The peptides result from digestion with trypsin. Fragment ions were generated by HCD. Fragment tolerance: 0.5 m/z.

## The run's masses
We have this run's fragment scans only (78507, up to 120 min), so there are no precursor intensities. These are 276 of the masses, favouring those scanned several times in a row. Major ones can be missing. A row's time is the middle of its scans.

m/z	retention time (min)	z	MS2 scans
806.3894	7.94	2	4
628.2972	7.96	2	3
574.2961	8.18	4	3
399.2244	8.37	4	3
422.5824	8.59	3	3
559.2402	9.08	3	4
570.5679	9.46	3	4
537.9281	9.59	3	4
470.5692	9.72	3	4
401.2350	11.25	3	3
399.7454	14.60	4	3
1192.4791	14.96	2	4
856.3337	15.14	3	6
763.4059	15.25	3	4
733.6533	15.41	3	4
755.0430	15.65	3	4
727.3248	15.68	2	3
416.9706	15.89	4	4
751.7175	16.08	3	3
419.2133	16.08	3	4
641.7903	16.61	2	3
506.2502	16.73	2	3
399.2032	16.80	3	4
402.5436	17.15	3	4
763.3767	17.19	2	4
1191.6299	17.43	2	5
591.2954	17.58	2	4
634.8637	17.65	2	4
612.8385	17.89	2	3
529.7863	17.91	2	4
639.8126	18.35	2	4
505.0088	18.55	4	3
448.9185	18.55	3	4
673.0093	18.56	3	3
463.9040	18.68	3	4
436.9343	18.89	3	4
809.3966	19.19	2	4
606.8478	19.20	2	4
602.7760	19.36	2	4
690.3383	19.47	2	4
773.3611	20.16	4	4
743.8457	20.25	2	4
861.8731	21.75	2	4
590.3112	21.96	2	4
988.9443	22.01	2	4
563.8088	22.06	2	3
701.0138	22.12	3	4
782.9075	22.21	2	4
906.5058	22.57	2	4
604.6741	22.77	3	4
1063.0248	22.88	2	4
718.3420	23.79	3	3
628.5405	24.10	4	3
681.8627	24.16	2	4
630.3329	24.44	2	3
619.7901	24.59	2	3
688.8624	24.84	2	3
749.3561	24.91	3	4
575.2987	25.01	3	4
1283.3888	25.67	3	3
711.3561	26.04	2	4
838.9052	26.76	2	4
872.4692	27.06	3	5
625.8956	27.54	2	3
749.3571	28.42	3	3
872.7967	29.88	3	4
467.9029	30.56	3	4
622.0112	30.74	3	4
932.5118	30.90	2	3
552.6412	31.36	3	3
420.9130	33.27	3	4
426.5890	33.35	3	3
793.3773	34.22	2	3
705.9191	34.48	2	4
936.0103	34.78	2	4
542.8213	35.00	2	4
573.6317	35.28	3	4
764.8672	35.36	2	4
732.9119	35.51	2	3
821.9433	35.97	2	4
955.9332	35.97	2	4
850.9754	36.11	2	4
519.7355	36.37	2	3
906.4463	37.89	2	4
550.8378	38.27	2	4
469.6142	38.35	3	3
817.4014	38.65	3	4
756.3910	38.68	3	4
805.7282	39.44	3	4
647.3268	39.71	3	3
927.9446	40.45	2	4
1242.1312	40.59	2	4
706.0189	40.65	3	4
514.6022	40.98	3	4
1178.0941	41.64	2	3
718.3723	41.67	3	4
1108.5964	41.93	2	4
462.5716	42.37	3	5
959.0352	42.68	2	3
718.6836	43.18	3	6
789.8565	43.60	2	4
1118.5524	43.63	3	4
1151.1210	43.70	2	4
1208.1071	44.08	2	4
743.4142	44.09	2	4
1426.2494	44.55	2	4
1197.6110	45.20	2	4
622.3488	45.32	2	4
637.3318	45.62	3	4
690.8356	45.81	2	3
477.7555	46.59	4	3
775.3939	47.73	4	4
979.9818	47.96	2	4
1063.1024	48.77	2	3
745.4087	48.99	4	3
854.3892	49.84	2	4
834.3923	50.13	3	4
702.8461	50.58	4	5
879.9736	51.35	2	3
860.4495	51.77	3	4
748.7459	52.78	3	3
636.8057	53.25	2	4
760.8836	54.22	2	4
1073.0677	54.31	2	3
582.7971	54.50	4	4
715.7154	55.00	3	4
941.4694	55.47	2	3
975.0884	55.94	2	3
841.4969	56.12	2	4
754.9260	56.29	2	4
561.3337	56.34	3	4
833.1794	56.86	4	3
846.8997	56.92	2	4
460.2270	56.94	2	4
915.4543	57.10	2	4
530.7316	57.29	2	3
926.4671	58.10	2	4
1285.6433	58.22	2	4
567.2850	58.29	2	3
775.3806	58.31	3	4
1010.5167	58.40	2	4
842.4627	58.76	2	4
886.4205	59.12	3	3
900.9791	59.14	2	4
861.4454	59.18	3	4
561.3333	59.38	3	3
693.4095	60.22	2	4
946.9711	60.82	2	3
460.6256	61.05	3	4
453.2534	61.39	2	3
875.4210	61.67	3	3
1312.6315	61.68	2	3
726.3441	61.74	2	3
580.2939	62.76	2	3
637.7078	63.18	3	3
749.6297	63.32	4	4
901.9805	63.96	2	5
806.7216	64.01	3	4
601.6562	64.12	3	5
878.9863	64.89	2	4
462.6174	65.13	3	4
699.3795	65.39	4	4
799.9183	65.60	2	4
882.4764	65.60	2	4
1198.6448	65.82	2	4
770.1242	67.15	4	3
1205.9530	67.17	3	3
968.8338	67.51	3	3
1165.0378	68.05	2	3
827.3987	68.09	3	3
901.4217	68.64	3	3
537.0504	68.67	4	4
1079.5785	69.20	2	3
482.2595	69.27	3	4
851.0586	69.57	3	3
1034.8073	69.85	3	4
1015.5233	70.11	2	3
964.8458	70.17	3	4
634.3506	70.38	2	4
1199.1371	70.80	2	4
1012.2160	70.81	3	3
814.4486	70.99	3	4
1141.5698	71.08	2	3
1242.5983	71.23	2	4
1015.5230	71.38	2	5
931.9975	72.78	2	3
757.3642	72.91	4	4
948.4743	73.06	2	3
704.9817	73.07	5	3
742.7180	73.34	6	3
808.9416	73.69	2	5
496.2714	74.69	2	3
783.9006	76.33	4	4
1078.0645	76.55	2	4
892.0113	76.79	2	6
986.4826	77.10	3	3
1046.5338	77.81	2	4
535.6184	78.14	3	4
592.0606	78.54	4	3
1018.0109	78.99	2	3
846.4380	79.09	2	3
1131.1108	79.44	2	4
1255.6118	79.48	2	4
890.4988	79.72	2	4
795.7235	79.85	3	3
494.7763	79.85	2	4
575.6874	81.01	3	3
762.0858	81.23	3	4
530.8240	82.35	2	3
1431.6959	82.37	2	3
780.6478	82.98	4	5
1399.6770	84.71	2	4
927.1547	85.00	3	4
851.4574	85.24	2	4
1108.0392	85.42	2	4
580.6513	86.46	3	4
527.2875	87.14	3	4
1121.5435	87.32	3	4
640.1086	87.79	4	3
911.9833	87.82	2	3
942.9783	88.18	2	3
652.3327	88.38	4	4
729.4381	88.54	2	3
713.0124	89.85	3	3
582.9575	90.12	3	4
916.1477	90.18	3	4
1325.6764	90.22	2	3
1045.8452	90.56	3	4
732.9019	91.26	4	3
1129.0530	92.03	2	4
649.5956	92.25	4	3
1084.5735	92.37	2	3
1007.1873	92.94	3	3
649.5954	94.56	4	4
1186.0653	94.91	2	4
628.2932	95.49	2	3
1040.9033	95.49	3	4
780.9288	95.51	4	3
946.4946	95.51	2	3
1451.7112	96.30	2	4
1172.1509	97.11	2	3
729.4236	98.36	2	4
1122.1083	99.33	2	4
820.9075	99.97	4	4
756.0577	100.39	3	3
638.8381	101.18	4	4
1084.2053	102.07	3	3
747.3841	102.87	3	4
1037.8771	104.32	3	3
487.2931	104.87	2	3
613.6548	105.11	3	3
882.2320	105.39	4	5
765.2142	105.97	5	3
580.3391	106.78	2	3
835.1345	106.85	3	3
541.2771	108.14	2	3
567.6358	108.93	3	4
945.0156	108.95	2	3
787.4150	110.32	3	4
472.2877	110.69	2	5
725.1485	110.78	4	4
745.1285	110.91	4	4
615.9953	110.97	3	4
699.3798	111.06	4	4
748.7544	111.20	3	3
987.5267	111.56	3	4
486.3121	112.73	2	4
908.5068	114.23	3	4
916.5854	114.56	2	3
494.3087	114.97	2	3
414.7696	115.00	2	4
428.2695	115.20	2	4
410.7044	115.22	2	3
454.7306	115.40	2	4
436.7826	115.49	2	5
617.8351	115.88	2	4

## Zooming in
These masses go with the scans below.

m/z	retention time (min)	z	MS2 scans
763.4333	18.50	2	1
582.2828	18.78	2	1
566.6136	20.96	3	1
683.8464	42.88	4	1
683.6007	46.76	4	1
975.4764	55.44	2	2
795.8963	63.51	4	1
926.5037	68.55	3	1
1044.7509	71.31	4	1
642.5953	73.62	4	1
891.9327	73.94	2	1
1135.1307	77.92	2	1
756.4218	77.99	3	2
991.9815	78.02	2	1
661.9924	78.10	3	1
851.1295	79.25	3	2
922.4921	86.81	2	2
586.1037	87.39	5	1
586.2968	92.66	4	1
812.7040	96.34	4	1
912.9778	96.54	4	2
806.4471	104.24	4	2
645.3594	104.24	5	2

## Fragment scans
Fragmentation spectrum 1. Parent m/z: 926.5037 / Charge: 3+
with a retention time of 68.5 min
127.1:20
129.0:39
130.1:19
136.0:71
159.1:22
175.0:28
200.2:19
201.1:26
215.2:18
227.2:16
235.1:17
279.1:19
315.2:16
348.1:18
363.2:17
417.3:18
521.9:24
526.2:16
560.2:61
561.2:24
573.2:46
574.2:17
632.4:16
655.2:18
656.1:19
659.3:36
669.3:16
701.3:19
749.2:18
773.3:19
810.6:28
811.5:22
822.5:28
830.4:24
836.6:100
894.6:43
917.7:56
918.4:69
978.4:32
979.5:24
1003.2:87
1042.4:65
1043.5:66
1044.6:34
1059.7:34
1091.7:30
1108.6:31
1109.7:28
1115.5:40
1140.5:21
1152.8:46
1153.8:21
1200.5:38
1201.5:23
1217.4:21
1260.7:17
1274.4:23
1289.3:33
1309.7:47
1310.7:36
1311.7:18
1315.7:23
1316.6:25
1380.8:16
Peak labels:
ion	m/z
imm. Y	136.0
y1+	175.0
b2+	201.1
y5+	573.2
y5+ isotope	574.2
y19+++	669.3
y6+	701.3
b8+	773.3
b9+	830.4
y16++	836.6
y17++	918.4
y19++	1003.2
y20++	1059.7
y22++	1152.8
y23++	1217.4
y24++ or b13+	1260.7
y25++	1289.3
y12+	1309.7
y12+ isotope	1310.7
y13+	1380.8
Suggested sequence: VTGSEGELGIYPGHAPLLTAIKPGMIR (0.99)

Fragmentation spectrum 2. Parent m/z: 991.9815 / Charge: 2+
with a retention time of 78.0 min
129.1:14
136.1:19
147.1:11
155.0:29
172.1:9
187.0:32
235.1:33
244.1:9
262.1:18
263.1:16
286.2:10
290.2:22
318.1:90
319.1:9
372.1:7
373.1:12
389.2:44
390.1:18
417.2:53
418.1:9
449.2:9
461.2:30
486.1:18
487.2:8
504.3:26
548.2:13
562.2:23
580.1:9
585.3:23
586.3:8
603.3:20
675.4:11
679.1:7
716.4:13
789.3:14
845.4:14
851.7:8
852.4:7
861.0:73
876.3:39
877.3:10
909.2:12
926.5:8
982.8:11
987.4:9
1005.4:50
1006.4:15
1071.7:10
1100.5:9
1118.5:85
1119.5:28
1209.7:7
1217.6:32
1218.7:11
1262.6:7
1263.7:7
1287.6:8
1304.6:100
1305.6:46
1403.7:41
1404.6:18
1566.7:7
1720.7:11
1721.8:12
Peak labels:
ion	m/z
y1-H2O+	129.1
imm. Y	136.1
y1+	147.1
a2+	235.1
y2-H2O+	244.1
y2+	262.1
b2+	263.1
y3-H2O+	372.1
y3-NH3+	373.1
a4+	389.2
y3+	390.1
b4+	417.2
b4+ isotope	418.1
y4+	461.2
y5+ or b5-H2O+	562.2
b5+	580.1
y6+	675.4
b6+	679.1
y7+	789.3
y16-H2O++	851.7
y16++	861.0
y8+	876.3
y8+ isotope	877.3
y17++	926.5
precursor-H2O++	982.8
y9-H2O+	987.4
y9+	1005.4
y9+ isotope	1006.4
y10-H2O+	1100.5
y10+	1118.5
y10+ isotope	1119.5
y11+	1217.6
y11+ isotope	1218.7
y12-NH3+	1287.6
y12+	1304.6
y12+ isotope	1305.6
y13+	1403.7
y13+ isotope	1404.6
y14+	1566.7
y16+	1720.7
Suggested sequence: MMPGYVSVLESNLTAQDK (0.99)

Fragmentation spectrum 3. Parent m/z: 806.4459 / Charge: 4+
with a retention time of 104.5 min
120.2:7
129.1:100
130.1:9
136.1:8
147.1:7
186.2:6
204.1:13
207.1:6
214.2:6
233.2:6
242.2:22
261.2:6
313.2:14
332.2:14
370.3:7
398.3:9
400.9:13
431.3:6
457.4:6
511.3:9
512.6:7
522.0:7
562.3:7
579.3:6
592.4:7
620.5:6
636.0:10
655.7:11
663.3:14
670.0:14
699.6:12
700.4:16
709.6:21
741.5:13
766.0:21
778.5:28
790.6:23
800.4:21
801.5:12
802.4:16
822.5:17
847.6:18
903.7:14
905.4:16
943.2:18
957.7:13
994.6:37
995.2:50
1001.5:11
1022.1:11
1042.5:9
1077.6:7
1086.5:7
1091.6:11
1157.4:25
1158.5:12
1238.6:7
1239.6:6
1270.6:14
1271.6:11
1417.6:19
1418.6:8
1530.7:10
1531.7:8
Peak labels:
ion	m/z
imm. F	120.2
y1-H2O+	129.1
y1+	147.1
y2-H2O+	186.2
y2+	204.1
a2+	214.2
b2+	242.2
b6++	313.2
y4+	332.2
a4+	370.3
b4+	398.3
y8++	400.9
y5+	431.3
y9++	457.4
b5+	511.3
y6+	562.3
y11++	579.3
y12++	636.0
b12++	655.7
y7+	663.3
y13++	709.6
y14++	766.0
b15++	790.6
y8+	800.4
y8+ isotope	801.5
y15++	822.5
b17++	903.7
y18++	957.7
y28+++	994.6
y19++	1022.1
y10+	1042.5
y20++	1086.5
b20++	1091.6
y11+	1157.4
y11+ isotope	1158.5
y12+	1270.6
y12+ isotope	1271.6
y13+	1417.6
y13+ isotope	1418.6
y14+	1530.7
y14+ isotope	1531.7
Suggested sequence: LKGVLNDLAKQEGNVILFIDELHTMVGAGK (0.99)

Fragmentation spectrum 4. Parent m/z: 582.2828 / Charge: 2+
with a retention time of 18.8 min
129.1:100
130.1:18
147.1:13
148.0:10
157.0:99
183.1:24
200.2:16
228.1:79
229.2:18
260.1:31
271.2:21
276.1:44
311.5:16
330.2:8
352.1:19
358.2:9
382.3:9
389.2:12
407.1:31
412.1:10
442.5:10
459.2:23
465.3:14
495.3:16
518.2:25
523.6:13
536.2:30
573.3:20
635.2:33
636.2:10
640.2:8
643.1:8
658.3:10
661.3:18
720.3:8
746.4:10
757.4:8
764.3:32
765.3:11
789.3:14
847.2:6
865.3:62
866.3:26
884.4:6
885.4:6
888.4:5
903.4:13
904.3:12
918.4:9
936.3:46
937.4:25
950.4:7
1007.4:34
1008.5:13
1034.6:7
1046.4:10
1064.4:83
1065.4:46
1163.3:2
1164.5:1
Peak labels:
ion	m/z
a2+	129.1
y1+	148.0
b2+	157.0
a3+	200.2
b3+	228.1
a4+	271.2
y2+	276.1
y3-H2O+	389.2
y3+	407.1
y9-H2O++	495.3
y4-H2O+	518.2
y4+	536.2
precursor-H2O++	573.3
y5+	635.2
y5+ isotope	636.2
b8+	757.4
y6+	764.3
y6+ isotope	765.3
y7-H2O+	847.2
y7+	865.3
y7+ isotope	866.3
b9+	888.4
y8-H2O+	918.4
y8+	936.3
y8+ isotope	937.4
y9+	1007.4
y9+ isotope	1008.5
y10-H2O+	1046.4
y10+	1064.4
y10+ isotope	1065.4
Suggested sequence: VGAATEVEMKE (0.99)

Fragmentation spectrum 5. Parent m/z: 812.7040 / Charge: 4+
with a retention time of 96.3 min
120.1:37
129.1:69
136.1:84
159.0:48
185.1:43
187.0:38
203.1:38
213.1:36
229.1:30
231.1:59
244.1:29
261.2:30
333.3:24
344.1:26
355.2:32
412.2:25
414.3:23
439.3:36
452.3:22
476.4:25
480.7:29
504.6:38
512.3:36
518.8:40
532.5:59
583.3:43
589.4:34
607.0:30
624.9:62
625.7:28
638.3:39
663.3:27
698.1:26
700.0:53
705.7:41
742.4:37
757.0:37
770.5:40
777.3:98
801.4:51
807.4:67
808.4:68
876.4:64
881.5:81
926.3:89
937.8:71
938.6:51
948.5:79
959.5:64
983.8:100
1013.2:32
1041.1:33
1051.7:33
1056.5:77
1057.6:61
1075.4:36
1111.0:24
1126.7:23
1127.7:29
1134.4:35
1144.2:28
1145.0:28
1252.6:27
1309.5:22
Peak labels:
ion	m/z
imm. F	120.1
y1-H2O+	129.1
imm. Y	136.1
a2+	185.1
b2+	213.1
y3+	439.3
b9++	480.7
y5+	638.3
y11++ or y17+++	698.1
b14++	770.5
y6+	801.4
b16++	876.4
b17++	926.3
y7+	948.5
b9+	959.5
b18++	983.8
b10+	1056.5
b10+ isotope	1057.6
a11+	1127.7
y19++	1144.2
Suggested sequence: IVIRPLPGLPVIRDLVVDM(+15.99)GQFYAQYEK selected as M+2 (0.90)

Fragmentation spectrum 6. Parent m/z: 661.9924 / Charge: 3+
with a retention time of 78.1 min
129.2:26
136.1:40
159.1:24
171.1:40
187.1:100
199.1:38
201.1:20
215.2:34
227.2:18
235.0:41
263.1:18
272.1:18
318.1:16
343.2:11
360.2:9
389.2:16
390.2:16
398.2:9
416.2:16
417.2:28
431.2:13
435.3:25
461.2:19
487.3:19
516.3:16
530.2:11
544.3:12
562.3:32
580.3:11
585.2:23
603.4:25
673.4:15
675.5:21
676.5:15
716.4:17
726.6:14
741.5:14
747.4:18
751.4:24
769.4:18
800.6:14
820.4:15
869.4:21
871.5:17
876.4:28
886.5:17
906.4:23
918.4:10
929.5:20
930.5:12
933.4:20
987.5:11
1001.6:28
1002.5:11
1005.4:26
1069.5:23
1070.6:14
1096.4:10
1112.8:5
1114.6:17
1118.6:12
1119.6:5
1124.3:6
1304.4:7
Peak labels:
ion	m/z
imm. Y	136.1
a2+	235.0
b2+	263.1
b3+	360.2
a4+	389.2
y3+	390.2
b4+	417.2
y4+	461.2
y5+	562.3
b5+	580.3
y6+	675.5
y8+	876.4
y9-H2O+	987.5
y9+	1005.4
y10+	1118.6
y10+ isotope	1119.6
Suggested sequence: MMPGYVSVLESNLTAQDK selected as M+1 (0.99)

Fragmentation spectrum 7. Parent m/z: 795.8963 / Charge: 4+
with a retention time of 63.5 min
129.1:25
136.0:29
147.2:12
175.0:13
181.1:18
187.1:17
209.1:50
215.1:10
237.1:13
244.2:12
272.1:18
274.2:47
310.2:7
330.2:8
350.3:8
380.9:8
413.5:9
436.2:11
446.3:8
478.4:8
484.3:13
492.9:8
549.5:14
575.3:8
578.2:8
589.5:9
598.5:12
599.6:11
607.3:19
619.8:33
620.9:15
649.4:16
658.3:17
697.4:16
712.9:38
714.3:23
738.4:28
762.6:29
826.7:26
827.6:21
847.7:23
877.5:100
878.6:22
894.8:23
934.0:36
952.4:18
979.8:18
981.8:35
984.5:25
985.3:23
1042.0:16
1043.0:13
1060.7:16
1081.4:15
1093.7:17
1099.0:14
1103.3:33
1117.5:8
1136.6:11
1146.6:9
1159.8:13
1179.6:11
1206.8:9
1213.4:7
Peak labels:
ion	m/z
y1+	175.0
y2+	274.2
b3-NH3+	330.2
b8++	436.2
b4+	484.3
b9++	492.9
b11++	607.3
y11++	619.8
a6+ or b12++	658.3
y13++	712.9
b13++	714.3
y14++	762.6
y16++	877.5
y17++	934.0
b9+ or y18++	984.5
y19++ or b20-H2O++	1042.0
b10-NH3+	1081.4
b11+	1213.4
Suggested sequence: KFAHSN(+0.98)GQLNDTLTEVADGTLRDLGHDVR (0.75); else KFAHSNGQLN(+0.98)DTLTEVADGTLRDLGHDVR (0.10); else KFAHSNGQ(+0.98)LNDTLTEVADGTLRDLGHDVR (0.05)
The fragments leave the site open.

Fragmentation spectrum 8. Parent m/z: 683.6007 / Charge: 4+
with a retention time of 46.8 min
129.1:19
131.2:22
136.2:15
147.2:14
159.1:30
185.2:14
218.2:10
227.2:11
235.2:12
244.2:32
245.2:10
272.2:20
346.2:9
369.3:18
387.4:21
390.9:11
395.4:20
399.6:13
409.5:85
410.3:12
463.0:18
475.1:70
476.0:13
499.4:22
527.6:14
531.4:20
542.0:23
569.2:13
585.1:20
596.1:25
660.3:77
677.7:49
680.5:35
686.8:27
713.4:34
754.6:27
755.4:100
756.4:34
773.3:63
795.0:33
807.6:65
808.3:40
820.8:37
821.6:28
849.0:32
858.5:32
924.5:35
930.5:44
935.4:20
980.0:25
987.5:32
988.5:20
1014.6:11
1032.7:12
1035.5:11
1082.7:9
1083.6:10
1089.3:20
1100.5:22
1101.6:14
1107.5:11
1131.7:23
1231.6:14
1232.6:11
Peak labels:
ion	m/z
y1-H2O+	129.1
a2+	131.2
imm. Y	136.2
y1+	147.2
b2+	159.1
y2+	218.2
a3+	244.2
b3+	272.2
y3+	346.2
b4+	369.3
y7++	387.4
y4+	475.1
y4+ isotope	476.0
y15+++	596.1
y6+	660.3
b12++	677.7
y7+	773.3
y21+++	820.8
b15++	849.0
y22+++	858.5
b16++	930.5
b17++	980.0
y17++	1014.6
y9+	1035.5
y19++	1131.7
Suggested sequence: SALPTPHEIRNHLDDYVIGQEQAK (0.99)

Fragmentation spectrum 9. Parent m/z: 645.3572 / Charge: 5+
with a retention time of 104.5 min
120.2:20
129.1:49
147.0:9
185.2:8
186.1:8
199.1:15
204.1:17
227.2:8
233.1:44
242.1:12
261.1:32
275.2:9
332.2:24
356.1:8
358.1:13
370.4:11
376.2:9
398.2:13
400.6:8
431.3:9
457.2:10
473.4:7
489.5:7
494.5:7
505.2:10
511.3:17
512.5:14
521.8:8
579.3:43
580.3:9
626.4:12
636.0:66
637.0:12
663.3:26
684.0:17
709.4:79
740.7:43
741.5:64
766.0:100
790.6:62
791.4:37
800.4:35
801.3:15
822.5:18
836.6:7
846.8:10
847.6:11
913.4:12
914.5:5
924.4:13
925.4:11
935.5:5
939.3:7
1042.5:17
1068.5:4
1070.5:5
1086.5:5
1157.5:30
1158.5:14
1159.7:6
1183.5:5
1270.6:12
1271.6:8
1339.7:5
The same neutral mass as scan 3, in a different charge state and at about the same time. Recurring here: scan 3's y11+, y11++, y12+, y12++, y13++, y14++, y15++ and y20++.
Peak labels:
ion	m/z
y1-H2O+	129.1
y1+	147.0
y2-H2O+	186.1
y2+	204.1
b2+	242.1
y3+	275.2
y4+	332.2
b4+	398.2
y8++	400.6
y5+	431.3
y9++	457.2
b5+	511.3
y10++	521.8
y11++	579.3
y12++	636.0
y7+	663.3
b13++	684.0
y13++	709.4
b14++	740.7
y14++	766.0
b15++	790.6
y8+	800.4
y8+ isotope	801.3
y15++	822.5
b8-NH3+	836.6
b16++	846.8
y9+	913.4
y9+ isotope	914.5
b9+	924.4
y10+	1042.5
y20++	1086.5
y11+	1157.5
y11+ isotope	1158.5
y12+	1270.6
y12+ isotope	1271.6
Suggested sequence: LKGVLNDLAKQEGNVILFIDELHTMVGAGK (0.99)

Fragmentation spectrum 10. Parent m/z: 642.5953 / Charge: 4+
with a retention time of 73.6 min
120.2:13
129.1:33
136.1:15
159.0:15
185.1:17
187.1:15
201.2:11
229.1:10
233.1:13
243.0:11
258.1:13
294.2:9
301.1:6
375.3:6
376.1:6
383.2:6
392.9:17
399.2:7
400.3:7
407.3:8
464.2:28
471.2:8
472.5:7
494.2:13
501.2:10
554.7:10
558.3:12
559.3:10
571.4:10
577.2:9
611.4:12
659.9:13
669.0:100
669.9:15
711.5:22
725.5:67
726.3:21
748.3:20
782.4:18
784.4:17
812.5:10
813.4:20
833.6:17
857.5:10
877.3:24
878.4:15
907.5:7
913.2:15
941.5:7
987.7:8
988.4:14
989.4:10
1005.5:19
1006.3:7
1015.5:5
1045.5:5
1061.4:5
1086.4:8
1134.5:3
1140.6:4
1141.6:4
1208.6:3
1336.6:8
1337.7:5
Peak labels:
ion	m/z
imm. F	120.2
y1-H2O+	129.1
imm. Y	136.1
y2+	294.2
b3-NH3+	376.1
y3+	407.3
y4+	464.2
b9++	554.7
y5+	577.2
b10++	611.4
b11-H2O++	659.9
b11++	669.0
b12++	725.5
y7+	748.3
y8+	877.3
y8+ isotope	878.4
y9-NH3+	988.4
y9-NH3+ isotope	989.4
y9+	1005.5
y9+ isotope	1006.3
b11+	1336.6
b11+ isotope	1337.7
Suggested sequence: KYTNRGLQFLDLIQEGNIGLM(+15.99)K (0.99)

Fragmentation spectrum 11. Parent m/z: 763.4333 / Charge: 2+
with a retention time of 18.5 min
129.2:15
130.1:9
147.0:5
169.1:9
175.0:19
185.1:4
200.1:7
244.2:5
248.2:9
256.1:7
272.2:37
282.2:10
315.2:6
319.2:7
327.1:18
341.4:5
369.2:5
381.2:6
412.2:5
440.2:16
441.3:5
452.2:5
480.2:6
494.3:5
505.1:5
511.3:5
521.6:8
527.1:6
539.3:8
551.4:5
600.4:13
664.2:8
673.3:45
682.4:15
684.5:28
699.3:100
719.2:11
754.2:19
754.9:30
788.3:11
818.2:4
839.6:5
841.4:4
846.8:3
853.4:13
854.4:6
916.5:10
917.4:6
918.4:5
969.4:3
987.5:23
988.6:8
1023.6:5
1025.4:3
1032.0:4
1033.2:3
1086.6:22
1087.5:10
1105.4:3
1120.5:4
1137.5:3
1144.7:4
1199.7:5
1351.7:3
Peak labels:
ion	m/z
y1+	147.0
y2+	248.2
b3+	256.1
y3+	319.2
b4+	327.1
a5+	412.2
b5+	440.2
b5+ isotope	441.3
y10++	494.3
a6+	511.3
b6+	539.3
y12++	600.4
y7+	673.3
y14++	684.5
precursor-H2O++	754.2
y8+	788.3
b9+	853.4
b9+ isotope	854.4
y9+	916.5
y9+ isotope	917.4
y10-H2O+	969.4
y10+	987.5
y10+ isotope	988.6
y11+	1086.6
y11+ isotope	1087.5
y12+	1199.7
a15+	1351.7
Suggested sequence: ASPALVAKDPGTVATK (0.99)

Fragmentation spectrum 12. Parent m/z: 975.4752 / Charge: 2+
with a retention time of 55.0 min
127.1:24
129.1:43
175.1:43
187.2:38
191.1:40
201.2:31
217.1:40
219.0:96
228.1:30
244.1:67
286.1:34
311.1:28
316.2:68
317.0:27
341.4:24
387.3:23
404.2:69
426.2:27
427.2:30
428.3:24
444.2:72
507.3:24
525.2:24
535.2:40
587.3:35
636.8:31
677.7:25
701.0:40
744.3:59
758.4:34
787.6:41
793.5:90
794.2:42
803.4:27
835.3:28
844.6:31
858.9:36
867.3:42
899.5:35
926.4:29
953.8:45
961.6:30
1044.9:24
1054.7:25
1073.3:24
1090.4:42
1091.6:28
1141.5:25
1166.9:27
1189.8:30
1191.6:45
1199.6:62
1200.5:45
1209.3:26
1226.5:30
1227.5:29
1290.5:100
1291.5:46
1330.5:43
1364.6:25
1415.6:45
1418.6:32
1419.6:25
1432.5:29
Peak labels:
ion	m/z
a2+	191.1
y2+	217.1
b2+	219.0
b4+	404.2
y4-H2O+	427.2
a5+	507.3
b5+	535.2
b8+	835.3
b10-NH3+	1073.3
b10+	1090.4
b10+ isotope	1091.6
b11+	1191.6
b12+	1290.5
b12+ isotope	1291.5
y13+	1415.6
b13+	1418.6
b13+ isotope	1419.6
Suggested sequence: M(+15.99)AGQMGNERVTVQSLDVV (0.98)

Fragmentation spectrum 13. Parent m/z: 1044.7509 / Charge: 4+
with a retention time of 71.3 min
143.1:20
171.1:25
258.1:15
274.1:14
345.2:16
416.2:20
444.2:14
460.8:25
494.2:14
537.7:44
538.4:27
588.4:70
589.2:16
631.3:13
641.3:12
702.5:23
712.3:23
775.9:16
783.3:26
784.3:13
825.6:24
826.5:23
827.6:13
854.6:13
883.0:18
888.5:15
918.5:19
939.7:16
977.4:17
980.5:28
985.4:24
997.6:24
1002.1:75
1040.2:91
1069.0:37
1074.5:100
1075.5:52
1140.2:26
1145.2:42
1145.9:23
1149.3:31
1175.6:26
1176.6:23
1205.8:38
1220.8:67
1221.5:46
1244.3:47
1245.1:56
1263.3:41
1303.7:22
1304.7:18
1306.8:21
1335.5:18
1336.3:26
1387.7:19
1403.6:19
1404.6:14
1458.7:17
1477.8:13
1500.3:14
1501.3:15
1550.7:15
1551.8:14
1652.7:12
Peak labels:
ion	m/z
a2+	143.1
b2+	171.1
b3+	258.1
a5+	416.2
b5+	444.2
y8++	460.8
y4+	494.2
y10++	537.7
y11++	588.4
y5+	641.3
y13++	702.5
y6+	712.3
y14++	775.9
y7+	783.3
y7+ isotope	784.3
b17++	825.6
y16++ or y24-H2O+++	883.0
b19++	939.7
y9+	977.4
precursor-H2O++++	1040.2
y29+++	1069.0
y10+	1074.5
y10+ isotope	1075.5
y31+++	1145.9
y11+	1175.6
y11+ isotope	1176.6
b13+	1221.5
y35+++	1245.1
b25++	1263.3
y38+++	1336.3
y13+	1403.6
y13+ isotope	1404.6
b29++	1501.3
y14+	1550.7
Suggested sequence: VASGEAGGITQHIGAYHVETDNGM(+15.99)ITFLDTPGHAAFTSMR (0.90)

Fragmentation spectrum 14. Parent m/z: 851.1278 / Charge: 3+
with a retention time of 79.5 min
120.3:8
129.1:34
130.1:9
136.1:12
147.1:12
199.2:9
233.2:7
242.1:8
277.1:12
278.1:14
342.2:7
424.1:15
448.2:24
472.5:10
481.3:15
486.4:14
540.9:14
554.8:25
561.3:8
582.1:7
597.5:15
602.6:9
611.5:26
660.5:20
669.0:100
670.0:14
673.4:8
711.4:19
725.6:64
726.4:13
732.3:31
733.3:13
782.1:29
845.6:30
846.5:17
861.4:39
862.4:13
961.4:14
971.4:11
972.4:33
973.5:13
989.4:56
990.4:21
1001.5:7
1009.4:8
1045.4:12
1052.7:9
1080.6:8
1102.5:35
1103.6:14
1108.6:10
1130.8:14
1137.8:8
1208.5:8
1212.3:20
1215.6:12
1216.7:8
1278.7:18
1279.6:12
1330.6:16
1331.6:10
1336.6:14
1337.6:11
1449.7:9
Compared with scan 10, this peptide measures about 15.99 Da lighter. The peaks in common include that scan's b9++, b10++, b11+, b11++ and b12++. Moved by the same mass: that scan's y2+ to 278.1, y4+ to 448.2, y5+ to 561.3, y7+ to 732.3, y8+ to 861.4.
Peak labels:
ion	m/z
y1-H2O+	129.1
imm. Y	136.1
y1+	147.1
y2+	278.1
y4+	448.2
b8++	481.3
b9++	554.8
y5+	561.3
b10++	611.5
b11++	669.0
b12++	725.6
y7+	732.3
y7+ isotope	733.3
b13++	782.1
y8+	861.4
y8+ isotope	862.4
b8+	961.4
y9-H2O+	971.4
y9-NH3+	972.4
y9-NH3+ isotope	973.5
y9+	989.4
y9+ isotope	990.4
b18++	1052.7
a9+ or y19++	1080.6
y10+	1102.5
y10+ isotope	1103.6
b9+	1108.6
y20++	1130.8
b20++	1137.8
y21++	1212.3
y11+	1215.6
y11+ isotope	1216.7
y12+	1330.6
y12+ isotope	1331.6
b11+	1336.6
b11+ isotope	1337.6
b12+	1449.7
Suggested sequence: KYTNRGLQFLDLIQEGNIGLMK (0.99)

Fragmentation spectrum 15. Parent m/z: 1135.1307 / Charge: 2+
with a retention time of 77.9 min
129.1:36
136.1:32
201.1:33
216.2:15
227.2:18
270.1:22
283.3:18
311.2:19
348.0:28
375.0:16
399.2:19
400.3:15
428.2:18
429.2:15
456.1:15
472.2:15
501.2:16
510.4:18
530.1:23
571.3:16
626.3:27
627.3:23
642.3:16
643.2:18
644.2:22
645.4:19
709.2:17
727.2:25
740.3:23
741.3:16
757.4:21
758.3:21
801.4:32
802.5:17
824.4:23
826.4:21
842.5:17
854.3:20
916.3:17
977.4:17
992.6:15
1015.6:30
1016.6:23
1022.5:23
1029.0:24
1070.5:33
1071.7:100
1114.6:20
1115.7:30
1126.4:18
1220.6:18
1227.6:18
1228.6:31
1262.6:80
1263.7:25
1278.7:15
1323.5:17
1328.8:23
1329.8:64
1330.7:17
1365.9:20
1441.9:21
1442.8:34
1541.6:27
Peak labels:
ion	m/z
y1-H2O+	129.1
imm. Y	136.1
b2+	201.1
b3+	348.0
b6-H2O+	709.2
b6+	727.2
y7+	801.4
y7+ isotope	802.5
b7+	826.4
y8+	916.3
y9+	1015.6
y9+ isotope	1016.6
b9-H2O+	1022.5
y10+	1114.6
y11+	1227.6
y12+	1328.8
y13+	1441.9
Suggested sequence: AEFYSEVLTIVVDGKEIKVK selected as M+2 (0.99)

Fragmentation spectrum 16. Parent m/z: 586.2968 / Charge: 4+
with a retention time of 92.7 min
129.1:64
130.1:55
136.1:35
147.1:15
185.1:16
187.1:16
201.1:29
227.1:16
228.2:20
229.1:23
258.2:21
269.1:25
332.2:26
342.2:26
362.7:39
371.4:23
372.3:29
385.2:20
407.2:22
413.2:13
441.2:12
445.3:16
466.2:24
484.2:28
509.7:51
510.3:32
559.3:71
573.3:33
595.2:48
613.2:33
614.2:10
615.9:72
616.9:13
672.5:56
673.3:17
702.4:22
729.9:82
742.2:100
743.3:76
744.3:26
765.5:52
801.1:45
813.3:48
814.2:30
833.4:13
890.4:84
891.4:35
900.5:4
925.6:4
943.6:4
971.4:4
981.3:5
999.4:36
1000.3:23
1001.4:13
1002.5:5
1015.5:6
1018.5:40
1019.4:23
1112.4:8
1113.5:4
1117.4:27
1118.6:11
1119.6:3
Peak labels:
ion	m/z
y1-H2O+	129.1
y1+	147.1
y2-NH3+	201.1
b2+	269.1
y3+	332.2
b7++	407.2
y4+	445.3
y11++	559.3
y6+	573.3
b5-H2O+	595.2
b5+ or b11++	613.2
y12++	615.9
y13++	672.5
y7+	702.4
y14++	729.9
b6+	742.2
y15++	765.5
y16++	801.1
b7+	813.3
b7+ isotope	814.2
y8+	833.4
y9+	890.4
y9+ isotope	891.4
a9+	971.4
b9-H2O+	981.3
b9+	999.4
b9+ isotope	1000.3
y10+	1018.5
y10+ isotope	1019.4
b10+	1112.4
b10+ isotope	1113.5
y11+	1117.4
y11+ isotope	1118.6
Suggested sequence: HMGWTEAADLIVKGMEGAINAK (0.99)

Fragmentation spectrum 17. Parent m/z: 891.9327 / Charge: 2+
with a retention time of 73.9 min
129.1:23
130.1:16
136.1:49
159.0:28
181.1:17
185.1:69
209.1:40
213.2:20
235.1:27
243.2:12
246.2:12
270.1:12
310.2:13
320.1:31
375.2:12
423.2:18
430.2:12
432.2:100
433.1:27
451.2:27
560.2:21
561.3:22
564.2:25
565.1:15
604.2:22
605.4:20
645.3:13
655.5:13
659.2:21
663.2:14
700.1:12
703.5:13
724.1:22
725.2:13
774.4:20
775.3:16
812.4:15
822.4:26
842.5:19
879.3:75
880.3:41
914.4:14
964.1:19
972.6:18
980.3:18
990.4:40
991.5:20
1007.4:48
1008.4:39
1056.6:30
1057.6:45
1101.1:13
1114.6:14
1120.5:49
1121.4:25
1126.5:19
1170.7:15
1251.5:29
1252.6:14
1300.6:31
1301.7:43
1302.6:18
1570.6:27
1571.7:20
Peak labels:
ion	m/z
a2+	185.1
b2+	213.2
b3-H2O+	310.2
y4+	432.2
y4+ isotope	433.1
y5+	561.3
b6-H2O+	645.3
b6+	663.2
y8+	822.4
y16++	842.5
y9+	879.3
y9+ isotope	880.3
y10-NH3+ or a10+	990.4
y10+	1007.4
y10+ isotope	1008.4
y11+	1120.5
y11+ isotope	1121.4
y12+	1251.5
y12+ isotope	1252.6
y15+	1570.6
y15+ isotope	1571.7
Suggested sequence: VIN(+0.98)GFMIQGGGFEPGMK (0.90)

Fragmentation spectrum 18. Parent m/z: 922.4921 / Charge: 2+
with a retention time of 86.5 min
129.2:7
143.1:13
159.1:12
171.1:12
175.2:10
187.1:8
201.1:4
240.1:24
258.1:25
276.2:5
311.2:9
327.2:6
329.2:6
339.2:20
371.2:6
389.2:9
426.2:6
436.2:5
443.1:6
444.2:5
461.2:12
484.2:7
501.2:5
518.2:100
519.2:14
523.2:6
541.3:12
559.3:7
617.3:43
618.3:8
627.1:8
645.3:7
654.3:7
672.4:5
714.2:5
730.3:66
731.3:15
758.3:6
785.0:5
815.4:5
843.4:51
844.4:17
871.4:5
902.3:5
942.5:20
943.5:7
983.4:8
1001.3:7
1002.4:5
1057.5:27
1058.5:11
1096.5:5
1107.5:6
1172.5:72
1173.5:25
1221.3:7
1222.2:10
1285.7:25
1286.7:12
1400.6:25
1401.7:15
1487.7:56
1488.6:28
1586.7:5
Peak labels:
ion	m/z
a2+	143.1
b2+	171.1
y1+	175.2
b3-H2O+	240.1
b3+	258.1
y2+	276.2
a4+	329.2
b4-H2O+	339.2
b5-H2O+	426.2
y4-H2O+	443.1
y4+	461.2
y5-NH3+	501.2
y5+	518.2
y5+ isotope	519.2
b6-H2O+	541.3
b6+	559.3
y6+	617.3
y6+ isotope	618.3
b7-H2O+	654.3
b7+	672.4
y7+	730.3
y7+ isotope	731.3
y8+	843.4
y8+ isotope	844.4
b9+	902.3
y9+	942.5
y9+ isotope	943.5
b10-H2O+	983.4
b10+	1001.3
b10+ isotope	1002.4
y10+	1057.5
y10+ isotope	1058.5
b11-H2O+	1096.5
y11+	1172.5
y11+ isotope	1173.5
y12+	1285.7
y12+ isotope	1286.7
y13+	1400.6
y13+ isotope	1401.7
y14+	1487.7
y14+ isotope	1488.6
y15+	1586.7
Suggested sequence: GLSVSDIDDVILVGGQTR (0.99)

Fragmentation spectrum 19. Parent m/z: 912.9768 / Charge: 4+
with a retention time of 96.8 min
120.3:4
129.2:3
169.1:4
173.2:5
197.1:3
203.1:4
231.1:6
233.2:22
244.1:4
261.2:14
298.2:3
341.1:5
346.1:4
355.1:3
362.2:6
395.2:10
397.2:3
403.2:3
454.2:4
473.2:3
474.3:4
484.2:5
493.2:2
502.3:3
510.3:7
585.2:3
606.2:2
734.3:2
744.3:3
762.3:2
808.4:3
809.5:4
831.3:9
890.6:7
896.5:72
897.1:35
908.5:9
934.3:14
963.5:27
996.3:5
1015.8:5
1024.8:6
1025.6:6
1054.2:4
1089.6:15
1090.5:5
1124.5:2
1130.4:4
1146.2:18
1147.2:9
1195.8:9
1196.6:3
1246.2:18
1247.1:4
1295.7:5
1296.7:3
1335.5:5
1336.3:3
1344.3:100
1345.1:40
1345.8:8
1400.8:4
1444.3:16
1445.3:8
Peak labels:
ion	m/z
imm. F	120.3
a2+	233.2
b2+	261.2
b3+	362.2
y3+	395.2
b4-H2O+	473.2
y4-NH3+	493.2
y4+	510.3
b5+	606.2
b7-H2O+	744.3
b7+	762.3
y7+	809.5
y22+++ or b8-H2O+	831.3
y24+++	896.5
precursor-H2O++++	908.5
y25+++	934.3
y26+++	963.5
y19++	1089.6
y20++	1146.2
y21++	1195.8
y22++	1246.2
y23++	1295.7
y24++	1344.3
y25++	1400.8
y26++	1444.3
Suggested sequence: IFTEDGVSIPVTVIEVEANRVTQVKDLAN(+0.98)DGYR (0.45); else IFTEDGVSIPVTVIEVEAN(+0.98)RVTQVKDLANDGYR (0.30); else IFTEDGVSIPVTVIEVEANRVTQ(+0.98)VKDLANDGYR (0.15)
The fragments leave the site open.

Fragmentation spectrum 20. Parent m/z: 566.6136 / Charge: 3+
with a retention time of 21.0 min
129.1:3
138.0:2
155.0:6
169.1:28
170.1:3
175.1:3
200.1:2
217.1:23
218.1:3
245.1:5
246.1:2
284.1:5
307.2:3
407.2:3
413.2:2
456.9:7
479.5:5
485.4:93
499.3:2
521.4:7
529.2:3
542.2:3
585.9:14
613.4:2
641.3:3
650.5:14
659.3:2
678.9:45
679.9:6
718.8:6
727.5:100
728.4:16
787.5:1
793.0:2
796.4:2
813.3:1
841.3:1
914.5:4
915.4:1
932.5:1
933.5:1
Peak labels:
ion	m/z
y1+	175.1
a2+	217.1
b2+	245.1
y5++	307.2
y7++	407.2
y8++	456.9
y13+++	485.4
y4+	499.3
y9++	521.4
y10++	585.9
y5+	613.4
y11-H2O++	641.3
y11++	650.5
y12++	678.9
y13++	727.5
y14++	793.0
Suggested sequence: LMPGEEEVAENPRAR (0.99)

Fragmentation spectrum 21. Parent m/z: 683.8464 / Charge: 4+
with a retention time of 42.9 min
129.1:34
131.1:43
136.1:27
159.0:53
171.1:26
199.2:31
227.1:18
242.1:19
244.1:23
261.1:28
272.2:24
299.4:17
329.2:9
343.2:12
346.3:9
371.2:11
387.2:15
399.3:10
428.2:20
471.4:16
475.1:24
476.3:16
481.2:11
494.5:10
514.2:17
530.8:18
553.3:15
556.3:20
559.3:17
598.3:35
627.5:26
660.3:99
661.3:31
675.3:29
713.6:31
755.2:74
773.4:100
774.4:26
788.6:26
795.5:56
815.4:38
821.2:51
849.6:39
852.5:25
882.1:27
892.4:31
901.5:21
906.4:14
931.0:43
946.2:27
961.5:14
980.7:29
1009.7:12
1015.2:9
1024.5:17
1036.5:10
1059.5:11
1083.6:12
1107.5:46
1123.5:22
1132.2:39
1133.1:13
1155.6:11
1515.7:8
Against scan 8, the neutral mass is about 0.98 Da heavier. Shared peaks include that scan's b3+, b16++, y3+, y4+, y6+, y7+, y7++ and y21+++.
Peak labels:
ion	m/z
y1-H2O+	129.1
a2+	131.1
imm. Y	136.1
b2+	159.0
a3+	244.1
b3+	272.2
y3-NH3+	329.2
y3+	346.3
y7++	387.2
y4+	475.1
y6+	660.3
y6+ isotope	661.3
y19+++	755.2
y7+	773.4
y7+ isotope	774.4
y21+++	821.2
b15++	849.6
b16++	931.0
b17++	980.7
y17++	1015.2
y18++	1083.6
y19++	1132.2
y13+	1515.7
Suggested sequence: SALPTPHEIRN(+0.98)HLDDYVIGQEQAK (0.55); else SALPTPHEIR(+0.98)NHLDDYVIGQEQAK (0.35)
The fragments leave the site open.

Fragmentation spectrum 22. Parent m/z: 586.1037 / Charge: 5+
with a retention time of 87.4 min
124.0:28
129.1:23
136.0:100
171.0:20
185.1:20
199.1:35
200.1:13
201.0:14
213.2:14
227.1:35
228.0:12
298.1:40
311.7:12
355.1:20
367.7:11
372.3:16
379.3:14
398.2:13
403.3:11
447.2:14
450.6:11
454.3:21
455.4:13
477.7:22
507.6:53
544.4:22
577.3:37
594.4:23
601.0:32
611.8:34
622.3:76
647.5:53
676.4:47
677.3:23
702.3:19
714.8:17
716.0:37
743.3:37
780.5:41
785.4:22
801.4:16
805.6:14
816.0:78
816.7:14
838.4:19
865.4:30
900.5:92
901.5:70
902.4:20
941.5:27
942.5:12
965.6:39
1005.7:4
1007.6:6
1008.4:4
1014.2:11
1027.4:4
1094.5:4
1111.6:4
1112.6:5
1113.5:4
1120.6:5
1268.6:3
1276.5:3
Peak labels:
ion	m/z
imm. Y	136.0
a2+	171.0
b2+	199.1
b6++	311.7
b3+	355.1
b8++	450.6
b4+	454.3
y14+++	544.4
y15+++	577.3
a6+	594.4
y10++	611.8
b6+	622.3
y11++	647.5
y18+++	676.4
y19+++	714.8
y12++	716.0
y13++	780.5
b7+	785.4
y14++	816.0
y15++	865.4
b8+	900.5
y17++	965.6
y18++	1014.2
a12+	1268.6
y11-NH3+	1276.5
Suggested sequence: VVRVPAYDPEAVAEHAIGMMMTLNRR (0.99)

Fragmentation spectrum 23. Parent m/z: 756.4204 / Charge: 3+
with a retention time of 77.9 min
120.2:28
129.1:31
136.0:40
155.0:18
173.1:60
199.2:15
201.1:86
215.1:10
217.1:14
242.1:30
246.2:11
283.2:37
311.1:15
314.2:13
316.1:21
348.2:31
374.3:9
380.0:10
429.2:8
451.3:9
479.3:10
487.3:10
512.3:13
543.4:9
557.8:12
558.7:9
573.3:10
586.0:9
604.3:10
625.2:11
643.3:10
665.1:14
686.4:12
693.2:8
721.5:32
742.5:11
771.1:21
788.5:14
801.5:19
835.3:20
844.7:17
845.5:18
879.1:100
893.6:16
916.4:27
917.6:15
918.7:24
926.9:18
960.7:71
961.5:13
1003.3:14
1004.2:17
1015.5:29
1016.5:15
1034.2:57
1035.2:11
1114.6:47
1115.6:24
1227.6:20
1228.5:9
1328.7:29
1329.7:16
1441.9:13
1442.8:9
Peak labels:
ion	m/z
y1-H2O+	129.1
imm. Y	136.0
a2+	173.1
b2+	201.1
y2+	246.2
b3+	348.2
y3+	374.3
y4+	487.3
y10++	557.8
y12++	665.1
y13++	721.5
y14++	771.1
y7+	801.5
y15++	835.3
y16++	879.1
y8+	916.4
y17++	960.7
y9+	1015.5
y9+ isotope	1016.5
y18++	1034.2
y10+	1114.6
y10+ isotope	1115.6
y11+	1227.6
y11+ isotope	1228.5
y12+	1328.7
y12+ isotope	1329.7
y13+	1441.9
y13+ isotope	1442.8
Suggested sequence: AEFYSEVLTIVVDGKEIKVK (0.99)

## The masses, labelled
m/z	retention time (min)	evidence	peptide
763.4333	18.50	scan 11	ASPALVAKDPGTVATK
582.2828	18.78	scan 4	VGAATEVEMKE
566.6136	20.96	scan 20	LMPGEEEVAENPRAR
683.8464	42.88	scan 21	SALPTPHEIRN(+0.98)HLDDYVIGQEQAK (site uncertain)
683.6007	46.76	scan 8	SALPTPHEIRNHLDDYVIGQEQAK
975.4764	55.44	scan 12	M(+15.99)AGQMGNERVTVQSLDVV
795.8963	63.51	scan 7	KFAHSN(+0.98)GQLNDTLTEVADGTLRDLGHDVR (site uncertain)
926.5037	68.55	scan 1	VTGSEGELGIYPGHAPLLTAIKPGMIR
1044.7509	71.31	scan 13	VASGEAGGITQHIGAYHVETDNGM(+15.99)ITFLDTPGHAAFTSMR
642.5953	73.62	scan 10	KYTNRGLQFLDLIQEGNIGLM(+15.99)K
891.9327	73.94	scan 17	VIN(+0.98)GFMIQGGGFEPGMK
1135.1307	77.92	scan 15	AEFYSEVLTIVVDGKEIKVK selected as M+2
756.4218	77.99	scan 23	AEFYSEVLTIVVDGKEIKVK
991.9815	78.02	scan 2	MMPGYVSVLESNLTAQDK
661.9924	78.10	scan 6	MMPGYVSVLESNLTAQDK selected as M+1
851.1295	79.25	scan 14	KYTNRGLQFLDLIQEGNIGLMK
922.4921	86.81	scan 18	GLSVSDIDDVILVGGQTR
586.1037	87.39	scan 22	VVRVPAYDPEAVAEHAIGMMMTLNRR
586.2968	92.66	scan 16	HMGWTEAADLIVKGMEGAINAK
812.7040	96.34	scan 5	IVIRPLPGLPVIRDLVVDM(+15.99)GQFYAQYEK selected as M+2
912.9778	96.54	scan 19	IFTEDGVSIPVTVIEVEANRVTQVKDLAN(+0.98)DGYR (site uncertain)
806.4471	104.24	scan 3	LKGVLNDLAKQEGNVILFIDELHTMVGAGK
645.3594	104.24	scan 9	LKGVLNDLAKQEGNVILFIDELHTMVGAGK